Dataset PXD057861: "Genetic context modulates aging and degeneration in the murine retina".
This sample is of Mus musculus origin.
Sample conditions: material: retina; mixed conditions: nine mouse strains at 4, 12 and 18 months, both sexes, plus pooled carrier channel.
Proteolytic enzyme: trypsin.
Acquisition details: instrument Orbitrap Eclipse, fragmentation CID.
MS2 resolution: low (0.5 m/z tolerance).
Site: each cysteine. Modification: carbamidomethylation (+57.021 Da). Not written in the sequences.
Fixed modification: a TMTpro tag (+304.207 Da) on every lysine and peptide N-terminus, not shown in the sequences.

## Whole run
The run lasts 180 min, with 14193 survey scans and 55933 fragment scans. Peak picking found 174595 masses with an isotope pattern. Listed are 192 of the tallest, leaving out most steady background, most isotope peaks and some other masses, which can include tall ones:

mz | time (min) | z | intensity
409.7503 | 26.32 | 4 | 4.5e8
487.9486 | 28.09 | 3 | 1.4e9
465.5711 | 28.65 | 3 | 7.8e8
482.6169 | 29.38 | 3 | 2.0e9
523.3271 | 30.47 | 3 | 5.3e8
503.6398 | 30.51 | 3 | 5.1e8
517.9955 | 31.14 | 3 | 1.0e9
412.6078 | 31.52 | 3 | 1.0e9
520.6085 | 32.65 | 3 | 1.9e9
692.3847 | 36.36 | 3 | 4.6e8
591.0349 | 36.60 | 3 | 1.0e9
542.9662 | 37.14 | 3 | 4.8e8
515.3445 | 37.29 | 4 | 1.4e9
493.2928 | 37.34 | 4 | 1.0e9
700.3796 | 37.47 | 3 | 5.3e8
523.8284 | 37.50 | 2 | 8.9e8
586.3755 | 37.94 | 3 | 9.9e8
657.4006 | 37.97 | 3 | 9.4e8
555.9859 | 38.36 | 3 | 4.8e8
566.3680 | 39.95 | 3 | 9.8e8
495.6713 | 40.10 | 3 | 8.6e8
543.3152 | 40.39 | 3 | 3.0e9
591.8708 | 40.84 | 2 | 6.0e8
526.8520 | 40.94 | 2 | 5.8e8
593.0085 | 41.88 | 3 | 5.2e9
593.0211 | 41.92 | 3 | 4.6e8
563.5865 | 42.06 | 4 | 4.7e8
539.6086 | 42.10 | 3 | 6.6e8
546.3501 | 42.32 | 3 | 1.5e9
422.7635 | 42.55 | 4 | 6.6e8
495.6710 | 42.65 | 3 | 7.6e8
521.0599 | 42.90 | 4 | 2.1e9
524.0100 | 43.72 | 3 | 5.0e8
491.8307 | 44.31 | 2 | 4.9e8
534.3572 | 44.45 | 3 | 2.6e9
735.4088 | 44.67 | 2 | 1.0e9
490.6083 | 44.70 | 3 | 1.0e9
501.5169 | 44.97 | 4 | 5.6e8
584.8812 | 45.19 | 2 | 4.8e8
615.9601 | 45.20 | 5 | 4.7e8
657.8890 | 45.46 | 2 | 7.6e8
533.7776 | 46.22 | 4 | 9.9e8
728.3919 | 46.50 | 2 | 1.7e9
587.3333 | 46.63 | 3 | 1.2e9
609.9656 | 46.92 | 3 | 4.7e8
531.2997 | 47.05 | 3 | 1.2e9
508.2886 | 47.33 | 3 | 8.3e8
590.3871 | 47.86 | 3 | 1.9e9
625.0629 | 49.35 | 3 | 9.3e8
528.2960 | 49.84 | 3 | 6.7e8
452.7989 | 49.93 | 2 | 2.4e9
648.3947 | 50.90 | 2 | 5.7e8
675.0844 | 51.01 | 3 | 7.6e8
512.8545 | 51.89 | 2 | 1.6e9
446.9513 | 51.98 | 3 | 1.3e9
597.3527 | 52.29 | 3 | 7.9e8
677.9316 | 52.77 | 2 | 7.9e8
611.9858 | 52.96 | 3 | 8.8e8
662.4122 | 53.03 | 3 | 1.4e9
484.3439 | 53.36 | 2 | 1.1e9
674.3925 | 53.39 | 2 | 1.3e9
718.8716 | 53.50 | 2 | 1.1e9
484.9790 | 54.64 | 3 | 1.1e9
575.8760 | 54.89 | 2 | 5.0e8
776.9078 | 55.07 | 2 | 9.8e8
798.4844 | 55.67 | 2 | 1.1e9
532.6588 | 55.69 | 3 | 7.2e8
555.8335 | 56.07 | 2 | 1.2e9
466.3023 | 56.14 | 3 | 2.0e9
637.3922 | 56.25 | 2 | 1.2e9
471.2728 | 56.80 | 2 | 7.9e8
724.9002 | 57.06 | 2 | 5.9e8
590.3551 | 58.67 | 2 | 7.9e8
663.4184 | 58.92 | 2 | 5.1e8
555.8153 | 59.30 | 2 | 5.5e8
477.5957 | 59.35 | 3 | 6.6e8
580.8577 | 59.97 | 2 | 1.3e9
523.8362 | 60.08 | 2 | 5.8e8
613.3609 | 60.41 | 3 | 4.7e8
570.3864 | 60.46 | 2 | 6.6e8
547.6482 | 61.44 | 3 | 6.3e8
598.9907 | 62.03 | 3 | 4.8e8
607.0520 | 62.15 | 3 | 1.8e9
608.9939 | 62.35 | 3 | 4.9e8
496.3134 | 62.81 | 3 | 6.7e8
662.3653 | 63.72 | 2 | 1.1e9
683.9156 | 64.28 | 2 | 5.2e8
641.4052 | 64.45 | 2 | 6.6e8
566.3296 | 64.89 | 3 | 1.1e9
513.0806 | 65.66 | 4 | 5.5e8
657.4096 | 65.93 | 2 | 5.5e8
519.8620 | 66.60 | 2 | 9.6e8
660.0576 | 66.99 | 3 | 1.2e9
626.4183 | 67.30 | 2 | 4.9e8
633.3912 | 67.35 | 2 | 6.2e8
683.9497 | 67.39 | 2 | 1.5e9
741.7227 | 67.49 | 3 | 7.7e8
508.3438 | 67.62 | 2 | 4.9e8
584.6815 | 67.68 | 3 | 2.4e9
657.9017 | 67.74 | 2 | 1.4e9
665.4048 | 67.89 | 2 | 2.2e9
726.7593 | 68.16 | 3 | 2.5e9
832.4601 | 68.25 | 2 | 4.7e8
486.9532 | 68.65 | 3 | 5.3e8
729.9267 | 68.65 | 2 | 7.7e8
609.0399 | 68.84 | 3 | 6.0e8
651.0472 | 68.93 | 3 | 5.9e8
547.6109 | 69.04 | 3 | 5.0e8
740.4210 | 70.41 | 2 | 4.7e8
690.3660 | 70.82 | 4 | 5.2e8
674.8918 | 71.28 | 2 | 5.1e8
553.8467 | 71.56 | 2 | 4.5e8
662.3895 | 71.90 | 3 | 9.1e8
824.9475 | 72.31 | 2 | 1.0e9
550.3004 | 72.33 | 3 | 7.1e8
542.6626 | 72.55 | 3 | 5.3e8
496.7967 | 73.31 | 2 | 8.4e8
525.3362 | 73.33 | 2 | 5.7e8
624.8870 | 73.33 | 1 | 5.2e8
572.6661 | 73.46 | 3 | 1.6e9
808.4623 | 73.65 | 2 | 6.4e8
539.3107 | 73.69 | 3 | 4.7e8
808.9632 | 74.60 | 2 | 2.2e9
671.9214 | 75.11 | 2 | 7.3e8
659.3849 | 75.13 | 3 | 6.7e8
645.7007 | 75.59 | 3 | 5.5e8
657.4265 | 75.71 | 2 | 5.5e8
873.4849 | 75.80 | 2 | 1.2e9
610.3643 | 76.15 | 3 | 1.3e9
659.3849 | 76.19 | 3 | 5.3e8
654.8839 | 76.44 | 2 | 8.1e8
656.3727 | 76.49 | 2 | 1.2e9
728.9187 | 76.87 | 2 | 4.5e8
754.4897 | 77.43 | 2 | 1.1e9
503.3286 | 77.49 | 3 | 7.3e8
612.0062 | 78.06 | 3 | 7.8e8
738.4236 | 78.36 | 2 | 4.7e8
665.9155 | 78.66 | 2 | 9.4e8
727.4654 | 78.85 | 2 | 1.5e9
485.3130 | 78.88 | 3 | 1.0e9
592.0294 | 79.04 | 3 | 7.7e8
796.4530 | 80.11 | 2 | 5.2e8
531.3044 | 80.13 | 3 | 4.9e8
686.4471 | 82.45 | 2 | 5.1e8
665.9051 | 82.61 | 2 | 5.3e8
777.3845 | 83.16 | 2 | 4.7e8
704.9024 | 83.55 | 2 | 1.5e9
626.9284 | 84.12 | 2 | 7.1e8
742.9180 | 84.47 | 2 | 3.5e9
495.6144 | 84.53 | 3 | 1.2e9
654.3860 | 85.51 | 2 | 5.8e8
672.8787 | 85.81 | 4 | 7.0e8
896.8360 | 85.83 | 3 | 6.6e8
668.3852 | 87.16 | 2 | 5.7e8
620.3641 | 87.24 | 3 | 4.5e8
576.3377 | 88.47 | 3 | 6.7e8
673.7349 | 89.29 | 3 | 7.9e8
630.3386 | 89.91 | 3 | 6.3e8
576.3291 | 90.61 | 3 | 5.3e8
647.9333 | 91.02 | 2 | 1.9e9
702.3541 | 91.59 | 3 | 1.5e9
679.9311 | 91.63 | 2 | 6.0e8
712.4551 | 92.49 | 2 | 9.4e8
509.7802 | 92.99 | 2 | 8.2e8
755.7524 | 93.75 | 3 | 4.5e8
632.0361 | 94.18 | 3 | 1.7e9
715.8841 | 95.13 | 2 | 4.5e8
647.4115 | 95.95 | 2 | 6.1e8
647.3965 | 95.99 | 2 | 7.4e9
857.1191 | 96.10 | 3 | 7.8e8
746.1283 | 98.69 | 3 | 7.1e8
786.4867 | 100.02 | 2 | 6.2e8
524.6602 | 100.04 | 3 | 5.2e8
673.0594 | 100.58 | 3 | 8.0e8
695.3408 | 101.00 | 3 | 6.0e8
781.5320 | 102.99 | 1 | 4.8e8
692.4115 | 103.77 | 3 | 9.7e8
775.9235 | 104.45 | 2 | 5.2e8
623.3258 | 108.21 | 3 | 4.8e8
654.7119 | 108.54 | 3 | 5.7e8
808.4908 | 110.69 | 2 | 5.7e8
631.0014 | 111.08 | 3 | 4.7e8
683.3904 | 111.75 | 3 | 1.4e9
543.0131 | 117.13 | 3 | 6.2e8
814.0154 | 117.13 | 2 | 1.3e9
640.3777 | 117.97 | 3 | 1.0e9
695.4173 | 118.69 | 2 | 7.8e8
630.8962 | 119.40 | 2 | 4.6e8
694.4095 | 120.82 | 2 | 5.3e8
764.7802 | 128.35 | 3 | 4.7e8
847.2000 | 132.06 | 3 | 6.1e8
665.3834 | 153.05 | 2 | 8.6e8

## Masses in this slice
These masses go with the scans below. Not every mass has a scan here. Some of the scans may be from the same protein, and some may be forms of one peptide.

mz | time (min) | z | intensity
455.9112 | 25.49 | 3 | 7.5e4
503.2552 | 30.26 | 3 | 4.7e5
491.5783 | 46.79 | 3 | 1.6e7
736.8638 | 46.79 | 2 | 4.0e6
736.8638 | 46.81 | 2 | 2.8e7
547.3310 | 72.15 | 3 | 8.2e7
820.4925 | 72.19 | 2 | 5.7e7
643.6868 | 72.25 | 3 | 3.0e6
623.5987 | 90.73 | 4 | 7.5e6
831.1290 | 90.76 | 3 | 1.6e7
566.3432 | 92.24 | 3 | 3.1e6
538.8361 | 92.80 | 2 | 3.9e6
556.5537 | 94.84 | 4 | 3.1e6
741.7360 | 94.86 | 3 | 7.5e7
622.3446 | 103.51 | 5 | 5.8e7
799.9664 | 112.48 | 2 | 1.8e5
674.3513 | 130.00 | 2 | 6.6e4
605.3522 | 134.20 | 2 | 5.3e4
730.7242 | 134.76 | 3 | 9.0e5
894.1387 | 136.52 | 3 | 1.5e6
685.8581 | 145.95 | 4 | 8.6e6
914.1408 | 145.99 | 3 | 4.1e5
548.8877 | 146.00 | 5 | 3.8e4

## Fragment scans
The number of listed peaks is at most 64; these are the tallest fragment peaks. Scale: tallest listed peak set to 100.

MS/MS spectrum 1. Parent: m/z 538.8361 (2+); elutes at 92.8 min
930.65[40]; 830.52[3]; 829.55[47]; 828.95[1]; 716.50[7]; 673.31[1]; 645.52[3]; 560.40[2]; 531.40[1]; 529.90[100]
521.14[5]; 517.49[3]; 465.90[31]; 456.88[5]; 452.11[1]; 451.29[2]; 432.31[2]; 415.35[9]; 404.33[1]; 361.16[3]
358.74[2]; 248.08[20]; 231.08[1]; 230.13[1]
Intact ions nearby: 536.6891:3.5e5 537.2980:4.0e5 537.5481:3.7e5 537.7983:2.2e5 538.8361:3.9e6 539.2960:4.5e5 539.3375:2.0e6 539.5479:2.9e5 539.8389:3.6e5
Proposed sequence: VIQALTQ
Chance of being right: 99%
Protein: AP-3 complex subunit beta-2 (Ap3b2, Q9JME5)
Peak assignments: y2 = 248.08 | y3 = 361.16 | b1 = 404.33 | y4-NH3 = 415.35 | y4 = 432.31 | b2 = 517.49 | prec-H2O²⁺ = 529.90 | b3 = 645.52 | b4 = 716.50 | b5 = 829.55 | b5 isotope = 830.52 | b6 = 930.65

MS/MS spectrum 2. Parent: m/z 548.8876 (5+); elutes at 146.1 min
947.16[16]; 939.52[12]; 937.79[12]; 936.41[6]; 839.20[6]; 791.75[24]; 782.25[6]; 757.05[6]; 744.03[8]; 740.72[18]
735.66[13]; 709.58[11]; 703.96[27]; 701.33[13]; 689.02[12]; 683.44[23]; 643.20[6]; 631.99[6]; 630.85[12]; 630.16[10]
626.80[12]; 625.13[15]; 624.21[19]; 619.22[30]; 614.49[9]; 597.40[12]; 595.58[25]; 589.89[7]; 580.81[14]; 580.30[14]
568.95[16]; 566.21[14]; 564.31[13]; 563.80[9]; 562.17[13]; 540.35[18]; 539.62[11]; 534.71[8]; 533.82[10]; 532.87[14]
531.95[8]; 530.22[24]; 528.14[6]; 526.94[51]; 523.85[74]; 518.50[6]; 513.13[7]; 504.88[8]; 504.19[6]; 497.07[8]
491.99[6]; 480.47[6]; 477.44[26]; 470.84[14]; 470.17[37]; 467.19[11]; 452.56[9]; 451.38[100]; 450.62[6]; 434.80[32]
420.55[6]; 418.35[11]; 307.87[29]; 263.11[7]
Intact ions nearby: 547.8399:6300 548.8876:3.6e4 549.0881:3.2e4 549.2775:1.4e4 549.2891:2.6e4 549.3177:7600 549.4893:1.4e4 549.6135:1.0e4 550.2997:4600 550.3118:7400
Proposed sequence: TAFDEAIAELDTLSEESYK
Chance of being right: 99%
Protein: 14-3-3 protein zeta/delta (Ywhaz, P63101)
Peak assignments: y2²⁺ = 307.87 | b5²⁺ = 434.80 | y1 = 451.38 | y1 isotope = 452.56 | b2 = 477.44 | y5²⁺ = 480.47 | y6²⁺ = 523.85 | b7²⁺ = 526.94 | y2-NH3 = 597.40 | y2 = 614.49 | b3 = 624.21 | b9²⁺ = 626.80 | b10²⁺ or y3-H2O = 683.44 | y3 = 701.33 | b12²⁺ = 791.75 | b13-H2O²⁺ = 839.20 | b6 = 939.52 | b15-H2O²⁺ = 947.16

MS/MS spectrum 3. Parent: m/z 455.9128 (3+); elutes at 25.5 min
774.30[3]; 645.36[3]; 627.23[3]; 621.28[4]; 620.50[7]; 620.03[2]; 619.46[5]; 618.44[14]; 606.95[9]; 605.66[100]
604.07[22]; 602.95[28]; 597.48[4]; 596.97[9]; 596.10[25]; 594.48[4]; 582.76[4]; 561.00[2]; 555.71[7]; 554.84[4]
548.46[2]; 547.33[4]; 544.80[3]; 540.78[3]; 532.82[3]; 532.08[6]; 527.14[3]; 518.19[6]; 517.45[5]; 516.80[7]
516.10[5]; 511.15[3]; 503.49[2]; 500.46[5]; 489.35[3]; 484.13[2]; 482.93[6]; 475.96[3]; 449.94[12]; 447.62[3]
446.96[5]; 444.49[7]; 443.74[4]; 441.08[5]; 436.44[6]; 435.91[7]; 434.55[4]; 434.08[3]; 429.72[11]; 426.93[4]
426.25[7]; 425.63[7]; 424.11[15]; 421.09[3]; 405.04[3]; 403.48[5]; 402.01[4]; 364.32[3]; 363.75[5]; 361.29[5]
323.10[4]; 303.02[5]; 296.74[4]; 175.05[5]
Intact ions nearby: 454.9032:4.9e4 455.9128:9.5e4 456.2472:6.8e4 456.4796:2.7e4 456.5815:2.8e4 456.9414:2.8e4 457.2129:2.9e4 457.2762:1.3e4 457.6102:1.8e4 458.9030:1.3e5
Proposed sequence: MREENVQR
Chance of being right: 99%
Protein: Protein BEX1 (Bex1, Q9R224) (or a close relative)
Peak assignments: y1 = 175.05 | prec-H2O³⁺ = 449.94 | b7²⁺ = 596.10 | y5 = 645.36 | y6 = 774.30

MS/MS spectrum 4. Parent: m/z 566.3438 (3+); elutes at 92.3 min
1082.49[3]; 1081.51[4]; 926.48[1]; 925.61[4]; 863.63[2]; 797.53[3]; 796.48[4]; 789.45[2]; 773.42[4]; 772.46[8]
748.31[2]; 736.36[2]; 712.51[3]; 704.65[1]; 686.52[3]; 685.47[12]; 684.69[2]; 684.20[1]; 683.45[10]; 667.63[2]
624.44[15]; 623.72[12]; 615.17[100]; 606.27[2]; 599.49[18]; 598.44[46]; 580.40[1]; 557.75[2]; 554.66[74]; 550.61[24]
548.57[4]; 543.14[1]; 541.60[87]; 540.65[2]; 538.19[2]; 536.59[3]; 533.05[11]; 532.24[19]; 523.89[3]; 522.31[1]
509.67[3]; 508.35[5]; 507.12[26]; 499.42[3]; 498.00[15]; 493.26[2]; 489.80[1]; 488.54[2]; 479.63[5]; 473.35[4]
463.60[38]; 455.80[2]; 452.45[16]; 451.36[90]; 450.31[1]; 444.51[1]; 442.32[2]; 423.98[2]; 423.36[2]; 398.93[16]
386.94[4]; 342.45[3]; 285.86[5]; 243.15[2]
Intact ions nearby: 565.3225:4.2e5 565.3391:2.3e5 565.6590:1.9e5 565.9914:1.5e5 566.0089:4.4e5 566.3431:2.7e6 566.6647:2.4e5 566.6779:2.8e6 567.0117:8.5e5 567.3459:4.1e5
Proposed sequence: PAPILESSFK
Chance of being right: 99%
Protein: AP-3 complex subunit beta-2 (Ap3b2, Q9JME5)
Peak assignments: y4²⁺ = 386.94 | b5²⁺ = 398.93 | y5-H2O²⁺ = 442.32 | y1 = 451.36 | y1 isotope = 452.45 | b6²⁺ = 463.60 | b2 = 473.35 | b7-H2O²⁺ = 498.00 | b7²⁺ = 507.12 | b8-H2O²⁺ = 541.60 | b8²⁺ = 550.61 | y2 = 598.44 | y2 isotope = 599.49 | b9-H2O²⁺ = 615.17 | b9²⁺ = 623.72 | b4 = 683.45 | y3 = 685.47 | y3 isotope = 686.52 | y4 = 772.46 | y4 isotope = 773.42 | b5 = 796.48 | b5 isotope = 797.53 | b6 = 925.61 | b6 isotope = 926.48

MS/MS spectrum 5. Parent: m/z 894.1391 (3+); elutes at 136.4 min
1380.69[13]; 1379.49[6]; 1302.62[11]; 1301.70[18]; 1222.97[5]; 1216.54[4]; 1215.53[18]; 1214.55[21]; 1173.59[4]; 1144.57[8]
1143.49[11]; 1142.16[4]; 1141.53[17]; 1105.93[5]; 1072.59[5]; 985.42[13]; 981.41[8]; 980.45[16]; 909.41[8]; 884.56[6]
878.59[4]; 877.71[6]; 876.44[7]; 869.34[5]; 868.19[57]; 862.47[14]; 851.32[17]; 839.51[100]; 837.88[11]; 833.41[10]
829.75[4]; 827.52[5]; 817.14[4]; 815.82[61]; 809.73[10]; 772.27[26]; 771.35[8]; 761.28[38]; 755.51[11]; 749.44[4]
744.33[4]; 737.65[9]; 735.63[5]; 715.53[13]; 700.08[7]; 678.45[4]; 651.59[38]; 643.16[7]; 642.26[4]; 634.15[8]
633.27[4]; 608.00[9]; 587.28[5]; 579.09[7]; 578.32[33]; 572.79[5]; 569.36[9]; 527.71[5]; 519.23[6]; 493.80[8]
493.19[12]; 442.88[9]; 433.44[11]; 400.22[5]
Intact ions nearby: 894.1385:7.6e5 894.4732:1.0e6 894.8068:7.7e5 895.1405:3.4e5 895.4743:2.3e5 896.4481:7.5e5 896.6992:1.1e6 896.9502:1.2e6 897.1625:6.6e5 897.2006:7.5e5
Proposed sequence: QPLQITSTQPACAAPVELAYAF
Chance of being right: 90%
Protein: NHL repeat-containing protein 2 (Nhlrc2, Q8BZW8)
Peak assignments: y3 = 400.22 | b1 = 433.44 | b5²⁺ = 442.88 | b9²⁺ = 651.59 | b11²⁺ = 735.63 | b4 = 771.35 | b12²⁺ = 815.82 | b13²⁺ = 851.32 | b5 = 884.56 | y8 = 909.41 | y9 = 980.45 | y9 isotope = 981.41 | b6 = 985.42 | b7 = 1072.59 | b19²⁺ = 1141.53 | b8 = 1173.59 | b9 = 1301.70 | b9 isotope = 1302.62 | y13 = 1379.49 | b10-H2O = 1380.69

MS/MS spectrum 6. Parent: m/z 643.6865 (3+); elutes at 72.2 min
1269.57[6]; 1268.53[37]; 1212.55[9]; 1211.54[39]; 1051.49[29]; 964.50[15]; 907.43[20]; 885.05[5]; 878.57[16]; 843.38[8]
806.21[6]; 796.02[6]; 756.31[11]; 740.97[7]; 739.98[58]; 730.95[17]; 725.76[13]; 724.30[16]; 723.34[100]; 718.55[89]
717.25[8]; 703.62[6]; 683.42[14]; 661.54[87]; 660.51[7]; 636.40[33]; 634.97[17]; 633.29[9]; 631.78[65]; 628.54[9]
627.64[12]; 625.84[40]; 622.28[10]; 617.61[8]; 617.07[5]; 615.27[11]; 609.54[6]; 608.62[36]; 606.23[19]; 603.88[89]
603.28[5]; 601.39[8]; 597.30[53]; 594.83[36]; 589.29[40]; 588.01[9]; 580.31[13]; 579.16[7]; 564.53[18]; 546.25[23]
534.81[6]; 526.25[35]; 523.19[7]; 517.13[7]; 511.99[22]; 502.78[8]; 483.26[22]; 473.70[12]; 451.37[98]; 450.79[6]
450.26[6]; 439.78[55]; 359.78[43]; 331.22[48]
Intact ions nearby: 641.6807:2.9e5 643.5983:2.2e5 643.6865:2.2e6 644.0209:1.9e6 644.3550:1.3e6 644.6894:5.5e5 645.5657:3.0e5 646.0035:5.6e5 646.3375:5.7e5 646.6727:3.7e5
Proposed sequence: SMLSPSGSCGPIK
Chance of being right: 99%
Protein: General transcription factor II-I (Gtf2i, Q9ESZ8)
Peak assignments: y3²⁺ = 331.22 | y4²⁺ = 359.78 | y5²⁺ = 439.78 | y1 = 451.37 | b7-H2O²⁺ = 473.70 | y7-H2O²⁺ = 502.78 | y7²⁺ = 511.99 | b2 = 523.19 | b8²⁺ = 526.25 | y8-H2O²⁺ or y2-H2O = 546.25 | y2 = 564.53 | b9-H2O²⁺ = 597.30 | y9²⁺ = 603.88 | b9²⁺ = 606.23 | b10-H2O²⁺ = 625.84 | b10²⁺ = 634.97 | b3 = 636.40 | y3 = 661.54 | b11²⁺ = 683.42 | y4 = 718.55 | b4 = 723.34 | b4 isotope = 724.30 | b12-H2O²⁺ = 730.95 | b12²⁺ = 739.98 | y5 = 878.57 | b6 = 907.43 | b7 = 964.50 | b8 = 1051.49 | b9 = 1211.54 | b9 isotope = 1212.55 | b10 = 1268.53 | b10 isotope = 1269.57

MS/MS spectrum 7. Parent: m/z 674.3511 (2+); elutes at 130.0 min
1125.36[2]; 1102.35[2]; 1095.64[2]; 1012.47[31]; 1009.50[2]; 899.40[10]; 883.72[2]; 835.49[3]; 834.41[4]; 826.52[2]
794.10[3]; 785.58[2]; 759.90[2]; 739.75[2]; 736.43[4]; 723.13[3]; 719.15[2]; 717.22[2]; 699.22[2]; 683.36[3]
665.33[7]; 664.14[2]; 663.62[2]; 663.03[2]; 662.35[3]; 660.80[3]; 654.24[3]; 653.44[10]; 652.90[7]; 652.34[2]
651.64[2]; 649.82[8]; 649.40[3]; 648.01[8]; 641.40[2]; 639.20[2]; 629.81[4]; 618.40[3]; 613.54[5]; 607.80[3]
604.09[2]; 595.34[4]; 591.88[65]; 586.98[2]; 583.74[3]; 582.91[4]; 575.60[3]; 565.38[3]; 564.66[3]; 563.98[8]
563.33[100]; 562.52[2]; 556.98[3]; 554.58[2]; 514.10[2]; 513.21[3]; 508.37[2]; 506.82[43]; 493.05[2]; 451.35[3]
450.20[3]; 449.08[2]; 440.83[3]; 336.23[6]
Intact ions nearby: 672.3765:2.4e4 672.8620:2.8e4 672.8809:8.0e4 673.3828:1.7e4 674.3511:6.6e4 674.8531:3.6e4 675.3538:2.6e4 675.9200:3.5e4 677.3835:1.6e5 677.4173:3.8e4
Proposed sequence: CFASEIIGF
Chance of being right: 90%
Protein: Glomulin (Glmn, Q8BZM1)
Peak assignments: y3 = 336.23 | b3 = 683.36 | y7 = 736.43 | b5 = 899.40 | b6 = 1012.47

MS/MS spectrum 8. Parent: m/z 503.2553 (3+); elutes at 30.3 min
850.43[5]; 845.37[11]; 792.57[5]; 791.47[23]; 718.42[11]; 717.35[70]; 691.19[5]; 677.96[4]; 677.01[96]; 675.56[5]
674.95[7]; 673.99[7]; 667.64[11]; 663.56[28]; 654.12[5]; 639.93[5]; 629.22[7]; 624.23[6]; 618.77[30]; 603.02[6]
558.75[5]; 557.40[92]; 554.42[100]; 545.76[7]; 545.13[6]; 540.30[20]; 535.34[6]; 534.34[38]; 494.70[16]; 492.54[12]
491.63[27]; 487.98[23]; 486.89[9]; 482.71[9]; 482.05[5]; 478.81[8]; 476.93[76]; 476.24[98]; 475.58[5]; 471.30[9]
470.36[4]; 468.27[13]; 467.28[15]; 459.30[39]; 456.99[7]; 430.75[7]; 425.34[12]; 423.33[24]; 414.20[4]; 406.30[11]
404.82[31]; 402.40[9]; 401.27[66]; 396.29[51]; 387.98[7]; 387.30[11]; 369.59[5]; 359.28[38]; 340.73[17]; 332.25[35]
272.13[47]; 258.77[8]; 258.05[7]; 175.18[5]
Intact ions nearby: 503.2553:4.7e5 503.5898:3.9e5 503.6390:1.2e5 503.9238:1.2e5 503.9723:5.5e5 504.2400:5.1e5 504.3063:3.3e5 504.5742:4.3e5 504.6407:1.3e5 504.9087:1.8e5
Proposed sequence: TQEQCGVEPR
Chance of being right: 99%
Protein: Protein phosphatase 1 regulatory subunit 1A (Ppp1r1a, Q9ERT9)
Peak assignments: y1 = 175.18 | y2 = 272.13 | y6²⁺ = 359.28 | y3 = 401.27 | y3 isotope = 402.40 | b1 = 406.30 | y7²⁺ = 423.33 | b5-H2O²⁺ = 467.28 | b5²⁺ = 476.24 | y8-H2O²⁺ = 478.81 | y8²⁺ = 487.98 | b2 = 534.34 | b2 isotope = 535.34 | y5-NH3 = 540.30 | b7²⁺ = 554.42 | y5 = 557.40 | b8²⁺ = 618.77 | b3 = 663.56 | b9²⁺ = 667.64 | y6 = 717.35 | y6 isotope = 718.42 | b4 = 791.47 | b4 isotope = 792.57 | y7 = 845.37

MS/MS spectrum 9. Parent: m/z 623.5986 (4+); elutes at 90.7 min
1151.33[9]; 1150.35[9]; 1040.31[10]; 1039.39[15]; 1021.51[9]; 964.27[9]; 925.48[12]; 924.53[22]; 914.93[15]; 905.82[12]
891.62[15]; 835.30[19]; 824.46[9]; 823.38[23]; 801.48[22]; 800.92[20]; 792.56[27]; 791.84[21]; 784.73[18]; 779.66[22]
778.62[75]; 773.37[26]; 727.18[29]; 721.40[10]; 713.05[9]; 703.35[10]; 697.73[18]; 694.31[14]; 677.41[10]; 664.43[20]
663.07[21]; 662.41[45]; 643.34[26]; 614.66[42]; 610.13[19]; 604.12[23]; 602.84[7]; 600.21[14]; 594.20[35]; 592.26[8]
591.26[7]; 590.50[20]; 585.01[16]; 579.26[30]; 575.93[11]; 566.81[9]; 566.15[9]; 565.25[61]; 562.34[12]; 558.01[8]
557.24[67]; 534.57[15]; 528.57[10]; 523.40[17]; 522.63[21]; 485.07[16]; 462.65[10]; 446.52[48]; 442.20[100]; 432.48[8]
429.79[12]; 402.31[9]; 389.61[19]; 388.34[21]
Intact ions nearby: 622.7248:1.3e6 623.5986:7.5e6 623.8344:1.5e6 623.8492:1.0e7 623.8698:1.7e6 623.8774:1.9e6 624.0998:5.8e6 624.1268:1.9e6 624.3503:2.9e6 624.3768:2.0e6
Proposed sequence: IFVGGIKEDTEEYNLR
Chance of being right: 99%
Protein: Heterogeneous nuclear ribonucleoprotein A3 (Hnrnpa3, Q8BG05)
Peak assignments: y3 = 402.31 | b6²⁺ = 446.52 | y4 = 565.25 | y4 isotope = 566.15 | y9²⁺ = 585.01 | b7²⁺ = 662.41 | b3 = 664.43 | y5 = 694.31 | b4-H2O = 703.35 | b4 = 721.40 | b8²⁺ = 727.18 | b5 = 778.62 | b5 isotope = 779.66 | b9²⁺ = 784.73 | y10²⁺ = 800.92 | y6 = 823.38 | y6 isotope = 824.46 | b10²⁺ = 835.30 | b6 = 891.62 | y7 = 924.53 | y7 isotope = 925.48 | b12²⁺ or y14²⁺ = 964.27 | y8 = 1039.39 | y8 isotope = 1040.31

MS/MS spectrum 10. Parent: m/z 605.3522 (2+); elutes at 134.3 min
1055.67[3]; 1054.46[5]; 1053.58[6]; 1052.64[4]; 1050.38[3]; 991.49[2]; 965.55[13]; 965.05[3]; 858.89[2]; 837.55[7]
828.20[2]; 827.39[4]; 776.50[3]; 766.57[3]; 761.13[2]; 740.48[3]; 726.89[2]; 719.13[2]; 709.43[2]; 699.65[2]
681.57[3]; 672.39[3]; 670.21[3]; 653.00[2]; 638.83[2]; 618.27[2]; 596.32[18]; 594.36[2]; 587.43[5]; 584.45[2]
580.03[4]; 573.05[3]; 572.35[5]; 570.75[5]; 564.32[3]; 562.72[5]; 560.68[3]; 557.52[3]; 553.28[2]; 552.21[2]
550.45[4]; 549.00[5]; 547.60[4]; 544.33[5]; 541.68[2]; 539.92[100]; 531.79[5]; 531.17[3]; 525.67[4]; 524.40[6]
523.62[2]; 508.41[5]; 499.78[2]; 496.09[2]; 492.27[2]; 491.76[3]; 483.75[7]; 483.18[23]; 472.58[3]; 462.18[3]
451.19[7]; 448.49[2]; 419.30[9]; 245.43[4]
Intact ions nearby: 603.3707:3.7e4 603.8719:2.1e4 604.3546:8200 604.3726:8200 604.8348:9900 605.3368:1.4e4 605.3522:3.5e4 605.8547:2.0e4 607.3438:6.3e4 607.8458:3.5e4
Proposed sequence: WFAGAQLI
Chance of being right: 75%
Not ruled out: something else - 25%
Protein: Glomulin (Glmn, Q8BZM1), if the peptide is right
Peak assignments: y2 = 245.43 | y6 = 572.35 | prec-H2O²⁺ = 596.32 | a3 = 681.57 | b3 = 709.43 | b4 = 766.57 | b5 = 837.55 | b6 = 965.55

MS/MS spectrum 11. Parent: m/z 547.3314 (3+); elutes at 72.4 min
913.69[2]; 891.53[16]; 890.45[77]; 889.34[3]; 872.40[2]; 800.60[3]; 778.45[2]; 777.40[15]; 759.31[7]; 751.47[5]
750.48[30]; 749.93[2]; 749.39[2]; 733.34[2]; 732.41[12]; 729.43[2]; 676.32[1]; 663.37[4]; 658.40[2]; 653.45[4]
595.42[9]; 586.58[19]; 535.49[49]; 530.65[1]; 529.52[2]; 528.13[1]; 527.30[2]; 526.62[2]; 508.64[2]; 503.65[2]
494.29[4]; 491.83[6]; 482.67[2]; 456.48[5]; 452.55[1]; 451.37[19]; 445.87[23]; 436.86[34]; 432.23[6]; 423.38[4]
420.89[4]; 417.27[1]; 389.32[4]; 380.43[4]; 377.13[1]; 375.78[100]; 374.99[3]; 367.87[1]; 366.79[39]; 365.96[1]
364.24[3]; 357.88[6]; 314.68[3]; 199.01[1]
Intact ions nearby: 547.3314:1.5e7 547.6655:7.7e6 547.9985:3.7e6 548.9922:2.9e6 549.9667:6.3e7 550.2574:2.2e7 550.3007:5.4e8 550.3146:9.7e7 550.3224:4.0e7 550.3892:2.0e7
Proposed sequence: ELETLPTTK
Chance of being right: 99%
Protein: Beta-A3/A1 crystallin protein (Cryba1, Q9QXC6)
Peak assignments: y4-H2O²⁺ = 366.79 | y4²⁺ = 375.78 | b4²⁺ = 389.32 | y5-H2O²⁺ = 423.38 | y5²⁺ = 432.23 | b5-H2O²⁺ = 436.86 | b5²⁺ = 445.87 | y1 = 451.37 | y1 isotope = 452.55 | b6²⁺ = 494.29 | b8-H2O²⁺ = 586.58 | y3 = 653.45 | y4-H2O = 732.41 | y4-H2O isotope = 733.34 | y4 = 750.48 | y4 isotope = 751.47 | b4 = 777.40 | b4 isotope = 778.45 | b5 = 890.45 | b5 isotope = 891.53

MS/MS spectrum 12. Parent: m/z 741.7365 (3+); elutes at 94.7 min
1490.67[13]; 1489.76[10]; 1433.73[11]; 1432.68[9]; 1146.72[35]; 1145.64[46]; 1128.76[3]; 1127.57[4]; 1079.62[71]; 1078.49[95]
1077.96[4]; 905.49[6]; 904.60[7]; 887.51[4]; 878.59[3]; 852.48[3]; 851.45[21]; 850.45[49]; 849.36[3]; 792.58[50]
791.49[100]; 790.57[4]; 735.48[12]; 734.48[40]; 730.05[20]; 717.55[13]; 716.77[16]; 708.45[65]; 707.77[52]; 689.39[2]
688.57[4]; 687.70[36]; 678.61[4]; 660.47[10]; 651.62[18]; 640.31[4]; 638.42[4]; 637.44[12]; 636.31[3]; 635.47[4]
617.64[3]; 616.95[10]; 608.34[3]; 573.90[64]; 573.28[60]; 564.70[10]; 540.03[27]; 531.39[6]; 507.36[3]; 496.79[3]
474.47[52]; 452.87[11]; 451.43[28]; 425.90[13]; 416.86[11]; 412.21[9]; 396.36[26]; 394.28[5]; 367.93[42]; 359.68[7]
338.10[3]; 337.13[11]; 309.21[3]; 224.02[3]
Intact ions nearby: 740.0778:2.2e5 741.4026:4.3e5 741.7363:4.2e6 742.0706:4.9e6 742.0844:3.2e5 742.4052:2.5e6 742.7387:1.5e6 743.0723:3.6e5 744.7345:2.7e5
Proposed sequence: MAQTNPMPGSLGPWK
Chance of being right: 99%
Protein: Beta-A3/A1 crystallin protein (Cryba1, Q9QXC6)
Peak assignments: y3²⁺ = 367.93 | y4²⁺ = 396.36 | b5²⁺ = 425.90 | y1 = 451.43 | y5²⁺ = 452.87 | b6²⁺ = 474.47 | b2 = 507.36 | b7²⁺ = 540.03 | y8²⁺ = 573.28 | b9²⁺ = 616.95 | b3 = 635.47 | y2 = 637.44 | y2 isotope = 638.42 | b10-H2O²⁺ = 651.62 | b10²⁺ = 660.47 | y10²⁺ = 687.70 | b11²⁺ = 716.77 | y3 = 734.48 | y3 isotope = 735.48 | y4 = 791.49 | y4 isotope = 792.58 | b5 = 850.45 | b5 isotope = 851.45 | y5 = 904.60 | b7 = 1078.49 | b7 isotope = 1079.62 | y8-H2O = 1127.57 | y8-H2O isotope = 1128.76 | y8 = 1145.64 | y8 isotope = 1146.72 | b11 = 1432.68 | b12 = 1489.76

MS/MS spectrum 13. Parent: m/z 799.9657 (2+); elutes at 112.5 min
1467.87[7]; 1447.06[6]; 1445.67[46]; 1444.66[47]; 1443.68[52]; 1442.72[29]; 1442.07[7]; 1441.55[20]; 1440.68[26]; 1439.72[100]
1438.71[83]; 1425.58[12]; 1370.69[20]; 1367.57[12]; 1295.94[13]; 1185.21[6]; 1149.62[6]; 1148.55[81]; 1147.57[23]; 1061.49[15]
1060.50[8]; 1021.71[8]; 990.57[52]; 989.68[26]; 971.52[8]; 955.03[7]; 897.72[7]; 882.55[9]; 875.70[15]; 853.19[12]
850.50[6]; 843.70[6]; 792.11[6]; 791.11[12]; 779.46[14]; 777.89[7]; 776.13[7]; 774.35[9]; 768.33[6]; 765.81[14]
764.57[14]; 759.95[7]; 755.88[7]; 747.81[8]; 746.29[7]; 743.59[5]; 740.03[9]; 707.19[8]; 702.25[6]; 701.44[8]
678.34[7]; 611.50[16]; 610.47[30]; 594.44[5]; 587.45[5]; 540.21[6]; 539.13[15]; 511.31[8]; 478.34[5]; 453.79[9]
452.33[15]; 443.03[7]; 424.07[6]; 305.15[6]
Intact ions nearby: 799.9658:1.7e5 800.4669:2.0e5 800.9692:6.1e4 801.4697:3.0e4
Proposed sequence: FSAPSLLYGALR
Chance of being right: 90%
Protein: E1A-binding protein p400 (Ep400, Q8CHI8)
Peak assignments: b1 = 452.33 | a2 = 511.31 | b2 = 539.13 | b2 isotope = 540.21 | b3 = 610.47 | prec-H2O²⁺ = 791.11 | y9-H2O = 971.52 | y9 = 989.68 | y10 = 1060.50 | y11 = 1147.57

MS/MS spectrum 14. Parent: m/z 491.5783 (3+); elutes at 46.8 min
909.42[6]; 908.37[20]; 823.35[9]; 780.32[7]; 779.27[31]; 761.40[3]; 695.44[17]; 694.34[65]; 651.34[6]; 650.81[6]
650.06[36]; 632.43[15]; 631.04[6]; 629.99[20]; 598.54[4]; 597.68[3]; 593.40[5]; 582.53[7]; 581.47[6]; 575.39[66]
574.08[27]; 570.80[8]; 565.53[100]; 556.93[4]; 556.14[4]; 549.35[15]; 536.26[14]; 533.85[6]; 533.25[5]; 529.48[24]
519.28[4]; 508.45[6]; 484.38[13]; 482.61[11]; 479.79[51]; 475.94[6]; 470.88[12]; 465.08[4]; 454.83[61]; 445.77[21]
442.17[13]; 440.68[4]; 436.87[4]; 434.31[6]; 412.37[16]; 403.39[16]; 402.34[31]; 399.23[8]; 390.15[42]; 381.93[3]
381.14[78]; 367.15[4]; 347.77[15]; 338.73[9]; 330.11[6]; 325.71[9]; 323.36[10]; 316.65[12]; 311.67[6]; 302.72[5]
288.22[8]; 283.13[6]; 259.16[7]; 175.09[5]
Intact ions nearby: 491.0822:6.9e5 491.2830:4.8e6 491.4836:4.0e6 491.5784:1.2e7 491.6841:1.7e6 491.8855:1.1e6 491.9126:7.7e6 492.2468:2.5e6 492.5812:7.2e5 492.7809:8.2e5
Relative to scan 9, this peptide measures about 1018.65 Da lighter. The peaks in common include that scan's y3, y4, y5 and y6. Moved by the same mass, divided by the ion's charge: scan 9's b10²⁺ to 325.71 (b3²⁺ here).
Proposed sequence: EDTEEYNLR
Chance of being right: 99%
Protein: Heterogeneous nuclear ribonucleoprotein A3 (Hnrnpa3, Q8BG05)
Peak assignments: y1 = 175.09 | y4²⁺ = 283.13 | y2 = 288.22 | b3²⁺ = 325.71 | y5-H2O²⁺ = 338.73 | y5²⁺ = 347.77 | b4-H2O²⁺ = 381.14 | b4²⁺ = 390.15 | y3 = 402.34 | y6²⁺ = 412.37 | b1 = 434.31 | b5-H2O²⁺ = 445.77 | b5²⁺ = 454.83 | b6²⁺ = 536.26 | b2 = 549.35 | y4 = 565.53 | b7²⁺ = 593.40 | b3-H2O = 632.43 | b8²⁺ = 650.06 | y5 = 694.34 | y5 isotope = 695.44 | b4-H2O = 761.40 | b4 = 779.27 | b4 isotope = 780.32 | y6 = 823.35 | b5 = 908.37 | b5 isotope = 909.42

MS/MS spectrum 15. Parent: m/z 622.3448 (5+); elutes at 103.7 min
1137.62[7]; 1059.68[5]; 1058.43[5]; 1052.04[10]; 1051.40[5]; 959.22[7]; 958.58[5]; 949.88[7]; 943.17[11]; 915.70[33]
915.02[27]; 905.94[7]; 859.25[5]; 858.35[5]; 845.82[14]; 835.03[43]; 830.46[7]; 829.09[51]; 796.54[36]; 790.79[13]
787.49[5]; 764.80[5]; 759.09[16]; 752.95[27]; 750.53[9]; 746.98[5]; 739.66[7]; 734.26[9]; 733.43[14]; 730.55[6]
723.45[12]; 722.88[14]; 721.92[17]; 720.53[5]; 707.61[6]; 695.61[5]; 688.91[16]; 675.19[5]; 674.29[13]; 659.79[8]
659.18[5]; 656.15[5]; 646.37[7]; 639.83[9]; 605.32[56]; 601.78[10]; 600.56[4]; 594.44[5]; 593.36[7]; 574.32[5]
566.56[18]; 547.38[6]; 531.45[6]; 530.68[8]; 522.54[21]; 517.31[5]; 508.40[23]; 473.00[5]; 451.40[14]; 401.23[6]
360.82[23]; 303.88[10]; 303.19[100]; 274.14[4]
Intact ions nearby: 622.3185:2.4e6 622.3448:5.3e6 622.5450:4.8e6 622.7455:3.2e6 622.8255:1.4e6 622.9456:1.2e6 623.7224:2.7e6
Proposed sequence: VLTPTQVMNRPSSISWDGLDPGK as its M+1 isotope
Chance of being right: 99%
Protein: Phosphatidylethanolamine-binding protein 1 (Pebp1, P70296)
Peak assignments: y3²⁺ = 303.19 | y4²⁺ = 360.82 | y1 = 451.40 | y2 = 508.40 | b2 = 517.31 | b7²⁺ = 522.54 | y3 = 605.32 | y9²⁺ = 639.83 | y16³⁺ = 688.91 | y4 = 720.53 | y17³⁺ = 721.92 | b14²⁺ = 915.02 | b16²⁺ = 1052.04

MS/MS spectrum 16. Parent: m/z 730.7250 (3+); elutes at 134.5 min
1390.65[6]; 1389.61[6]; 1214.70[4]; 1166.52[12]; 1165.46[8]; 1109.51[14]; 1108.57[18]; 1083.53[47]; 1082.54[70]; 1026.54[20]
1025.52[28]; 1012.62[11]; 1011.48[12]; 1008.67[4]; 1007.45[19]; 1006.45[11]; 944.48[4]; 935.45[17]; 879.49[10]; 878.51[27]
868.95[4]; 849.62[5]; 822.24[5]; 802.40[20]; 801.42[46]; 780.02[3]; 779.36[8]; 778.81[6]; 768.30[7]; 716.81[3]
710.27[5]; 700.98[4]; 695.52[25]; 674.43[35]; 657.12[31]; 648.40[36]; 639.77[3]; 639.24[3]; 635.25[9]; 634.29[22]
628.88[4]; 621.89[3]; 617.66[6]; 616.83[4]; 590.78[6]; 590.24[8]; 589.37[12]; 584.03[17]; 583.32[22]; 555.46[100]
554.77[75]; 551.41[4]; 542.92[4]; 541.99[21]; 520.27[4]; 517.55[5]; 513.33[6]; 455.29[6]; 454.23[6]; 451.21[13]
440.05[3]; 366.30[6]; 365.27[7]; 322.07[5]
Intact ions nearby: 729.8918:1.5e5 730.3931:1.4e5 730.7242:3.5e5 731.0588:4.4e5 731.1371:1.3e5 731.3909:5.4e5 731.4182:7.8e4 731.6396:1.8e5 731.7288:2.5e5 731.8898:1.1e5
Proposed sequence: DDVPFFGPPLPDPAVFR
Chance of being right: 99%
Protein: Rap1 GTPase-activating protein 1 (Rap1gap, A2ALS5)
Peak assignments: y2 = 322.07 | b7²⁺ = 541.99 | y10²⁺ = 554.77 | y11²⁺ = 583.32 | y5 = 589.37 | b3 = 634.29 | b3 isotope = 635.25 | y12²⁺ = 657.12 | b10²⁺ = 695.52 | y14²⁺ = 779.36 | y7 = 801.42 | y7 isotope = 802.40 | b5 = 878.51 | b5 isotope = 879.49 | b15²⁺ = 935.45 | b6-H2O = 1007.45 | y9 = 1011.48 | b6 = 1025.52 | b6 isotope = 1026.54 | b7 = 1082.54 | b7 isotope = 1083.53 | y10 = 1108.57 | y10 isotope = 1109.51 | b10 = 1389.61 | b10 isotope = 1390.65

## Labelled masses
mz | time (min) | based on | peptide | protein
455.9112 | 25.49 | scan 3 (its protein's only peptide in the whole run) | MREENVQR | Bex1 (or a close relative) (rests on one peptide)
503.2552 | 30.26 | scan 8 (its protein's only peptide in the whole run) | TQEQCGVEPR | Ppp1r1a (rests on one peptide)
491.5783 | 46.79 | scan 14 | EDTEEYNLR | Hnrnpa3
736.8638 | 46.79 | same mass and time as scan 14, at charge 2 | EDTEEYNLR | Hnrnpa3
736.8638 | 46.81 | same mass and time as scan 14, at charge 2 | EDTEEYNLR | Hnrnpa3
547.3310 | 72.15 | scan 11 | ELETLPTTK | Cryba1
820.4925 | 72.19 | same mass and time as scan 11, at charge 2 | ELETLPTTK | Cryba1
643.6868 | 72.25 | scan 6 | SMLSPSGSCGPIK | Gtf2i
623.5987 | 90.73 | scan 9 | IFVGGIKEDTEEYNLR | Hnrnpa3
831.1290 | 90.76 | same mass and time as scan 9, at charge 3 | IFVGGIKEDTEEYNLR | Hnrnpa3
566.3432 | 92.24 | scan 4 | PAPILESSFK | Ap3b2
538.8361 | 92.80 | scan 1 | VIQALTQ | Ap3b2
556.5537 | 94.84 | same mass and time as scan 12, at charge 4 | MAQTNPMPGSLGPWK | Cryba1
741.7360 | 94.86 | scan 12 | MAQTNPMPGSLGPWK | Cryba1
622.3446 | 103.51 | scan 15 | VLTPTQVMNRPSSISWDGLDPGK as its M+1 isotope | Pebp1
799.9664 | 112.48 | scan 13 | FSAPSLLYGALR | Ep400
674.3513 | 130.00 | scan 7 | CFASEIIGF | Glmn
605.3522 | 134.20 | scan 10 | WFAGAQLI (uncertain) | Glmn, if the peptide is right
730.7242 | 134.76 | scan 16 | DDVPFFGPPLPDPAVFR | Rap1gap
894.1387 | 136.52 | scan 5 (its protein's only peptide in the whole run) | QPLQITSTQPACAAPVELAYAF | Nhlrc2 (rests on one peptide)
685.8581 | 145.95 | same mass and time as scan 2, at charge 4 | TAFDEAIAELDTLSEESYK | Ywhaz
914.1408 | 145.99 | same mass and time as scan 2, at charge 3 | TAFDEAIAELDTLSEESYK | Ywhaz
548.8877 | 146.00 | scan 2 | TAFDEAIAELDTLSEESYK | Ywhaz

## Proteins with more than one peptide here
- Scans 1 and 4: 2 peptides of AP-3 complex subunit beta-2 (Ap3b2, Q9JME5). These scans cover residues 608-617 and 1076-1082 of its 1082 residues.
- Scans 9 and 14: 2 peptides of Heterogeneous nuclear ribonucleoprotein A3 (Hnrnpa3, Q8BG05). These scans cover residues 128-143 of its 379 residues.
- Scans 11 and 12: 2 peptides of Beta-A3/A1 crystallin protein (Cryba1, Q9QXC6). These scans cover residues 9-32 of its 215 residues.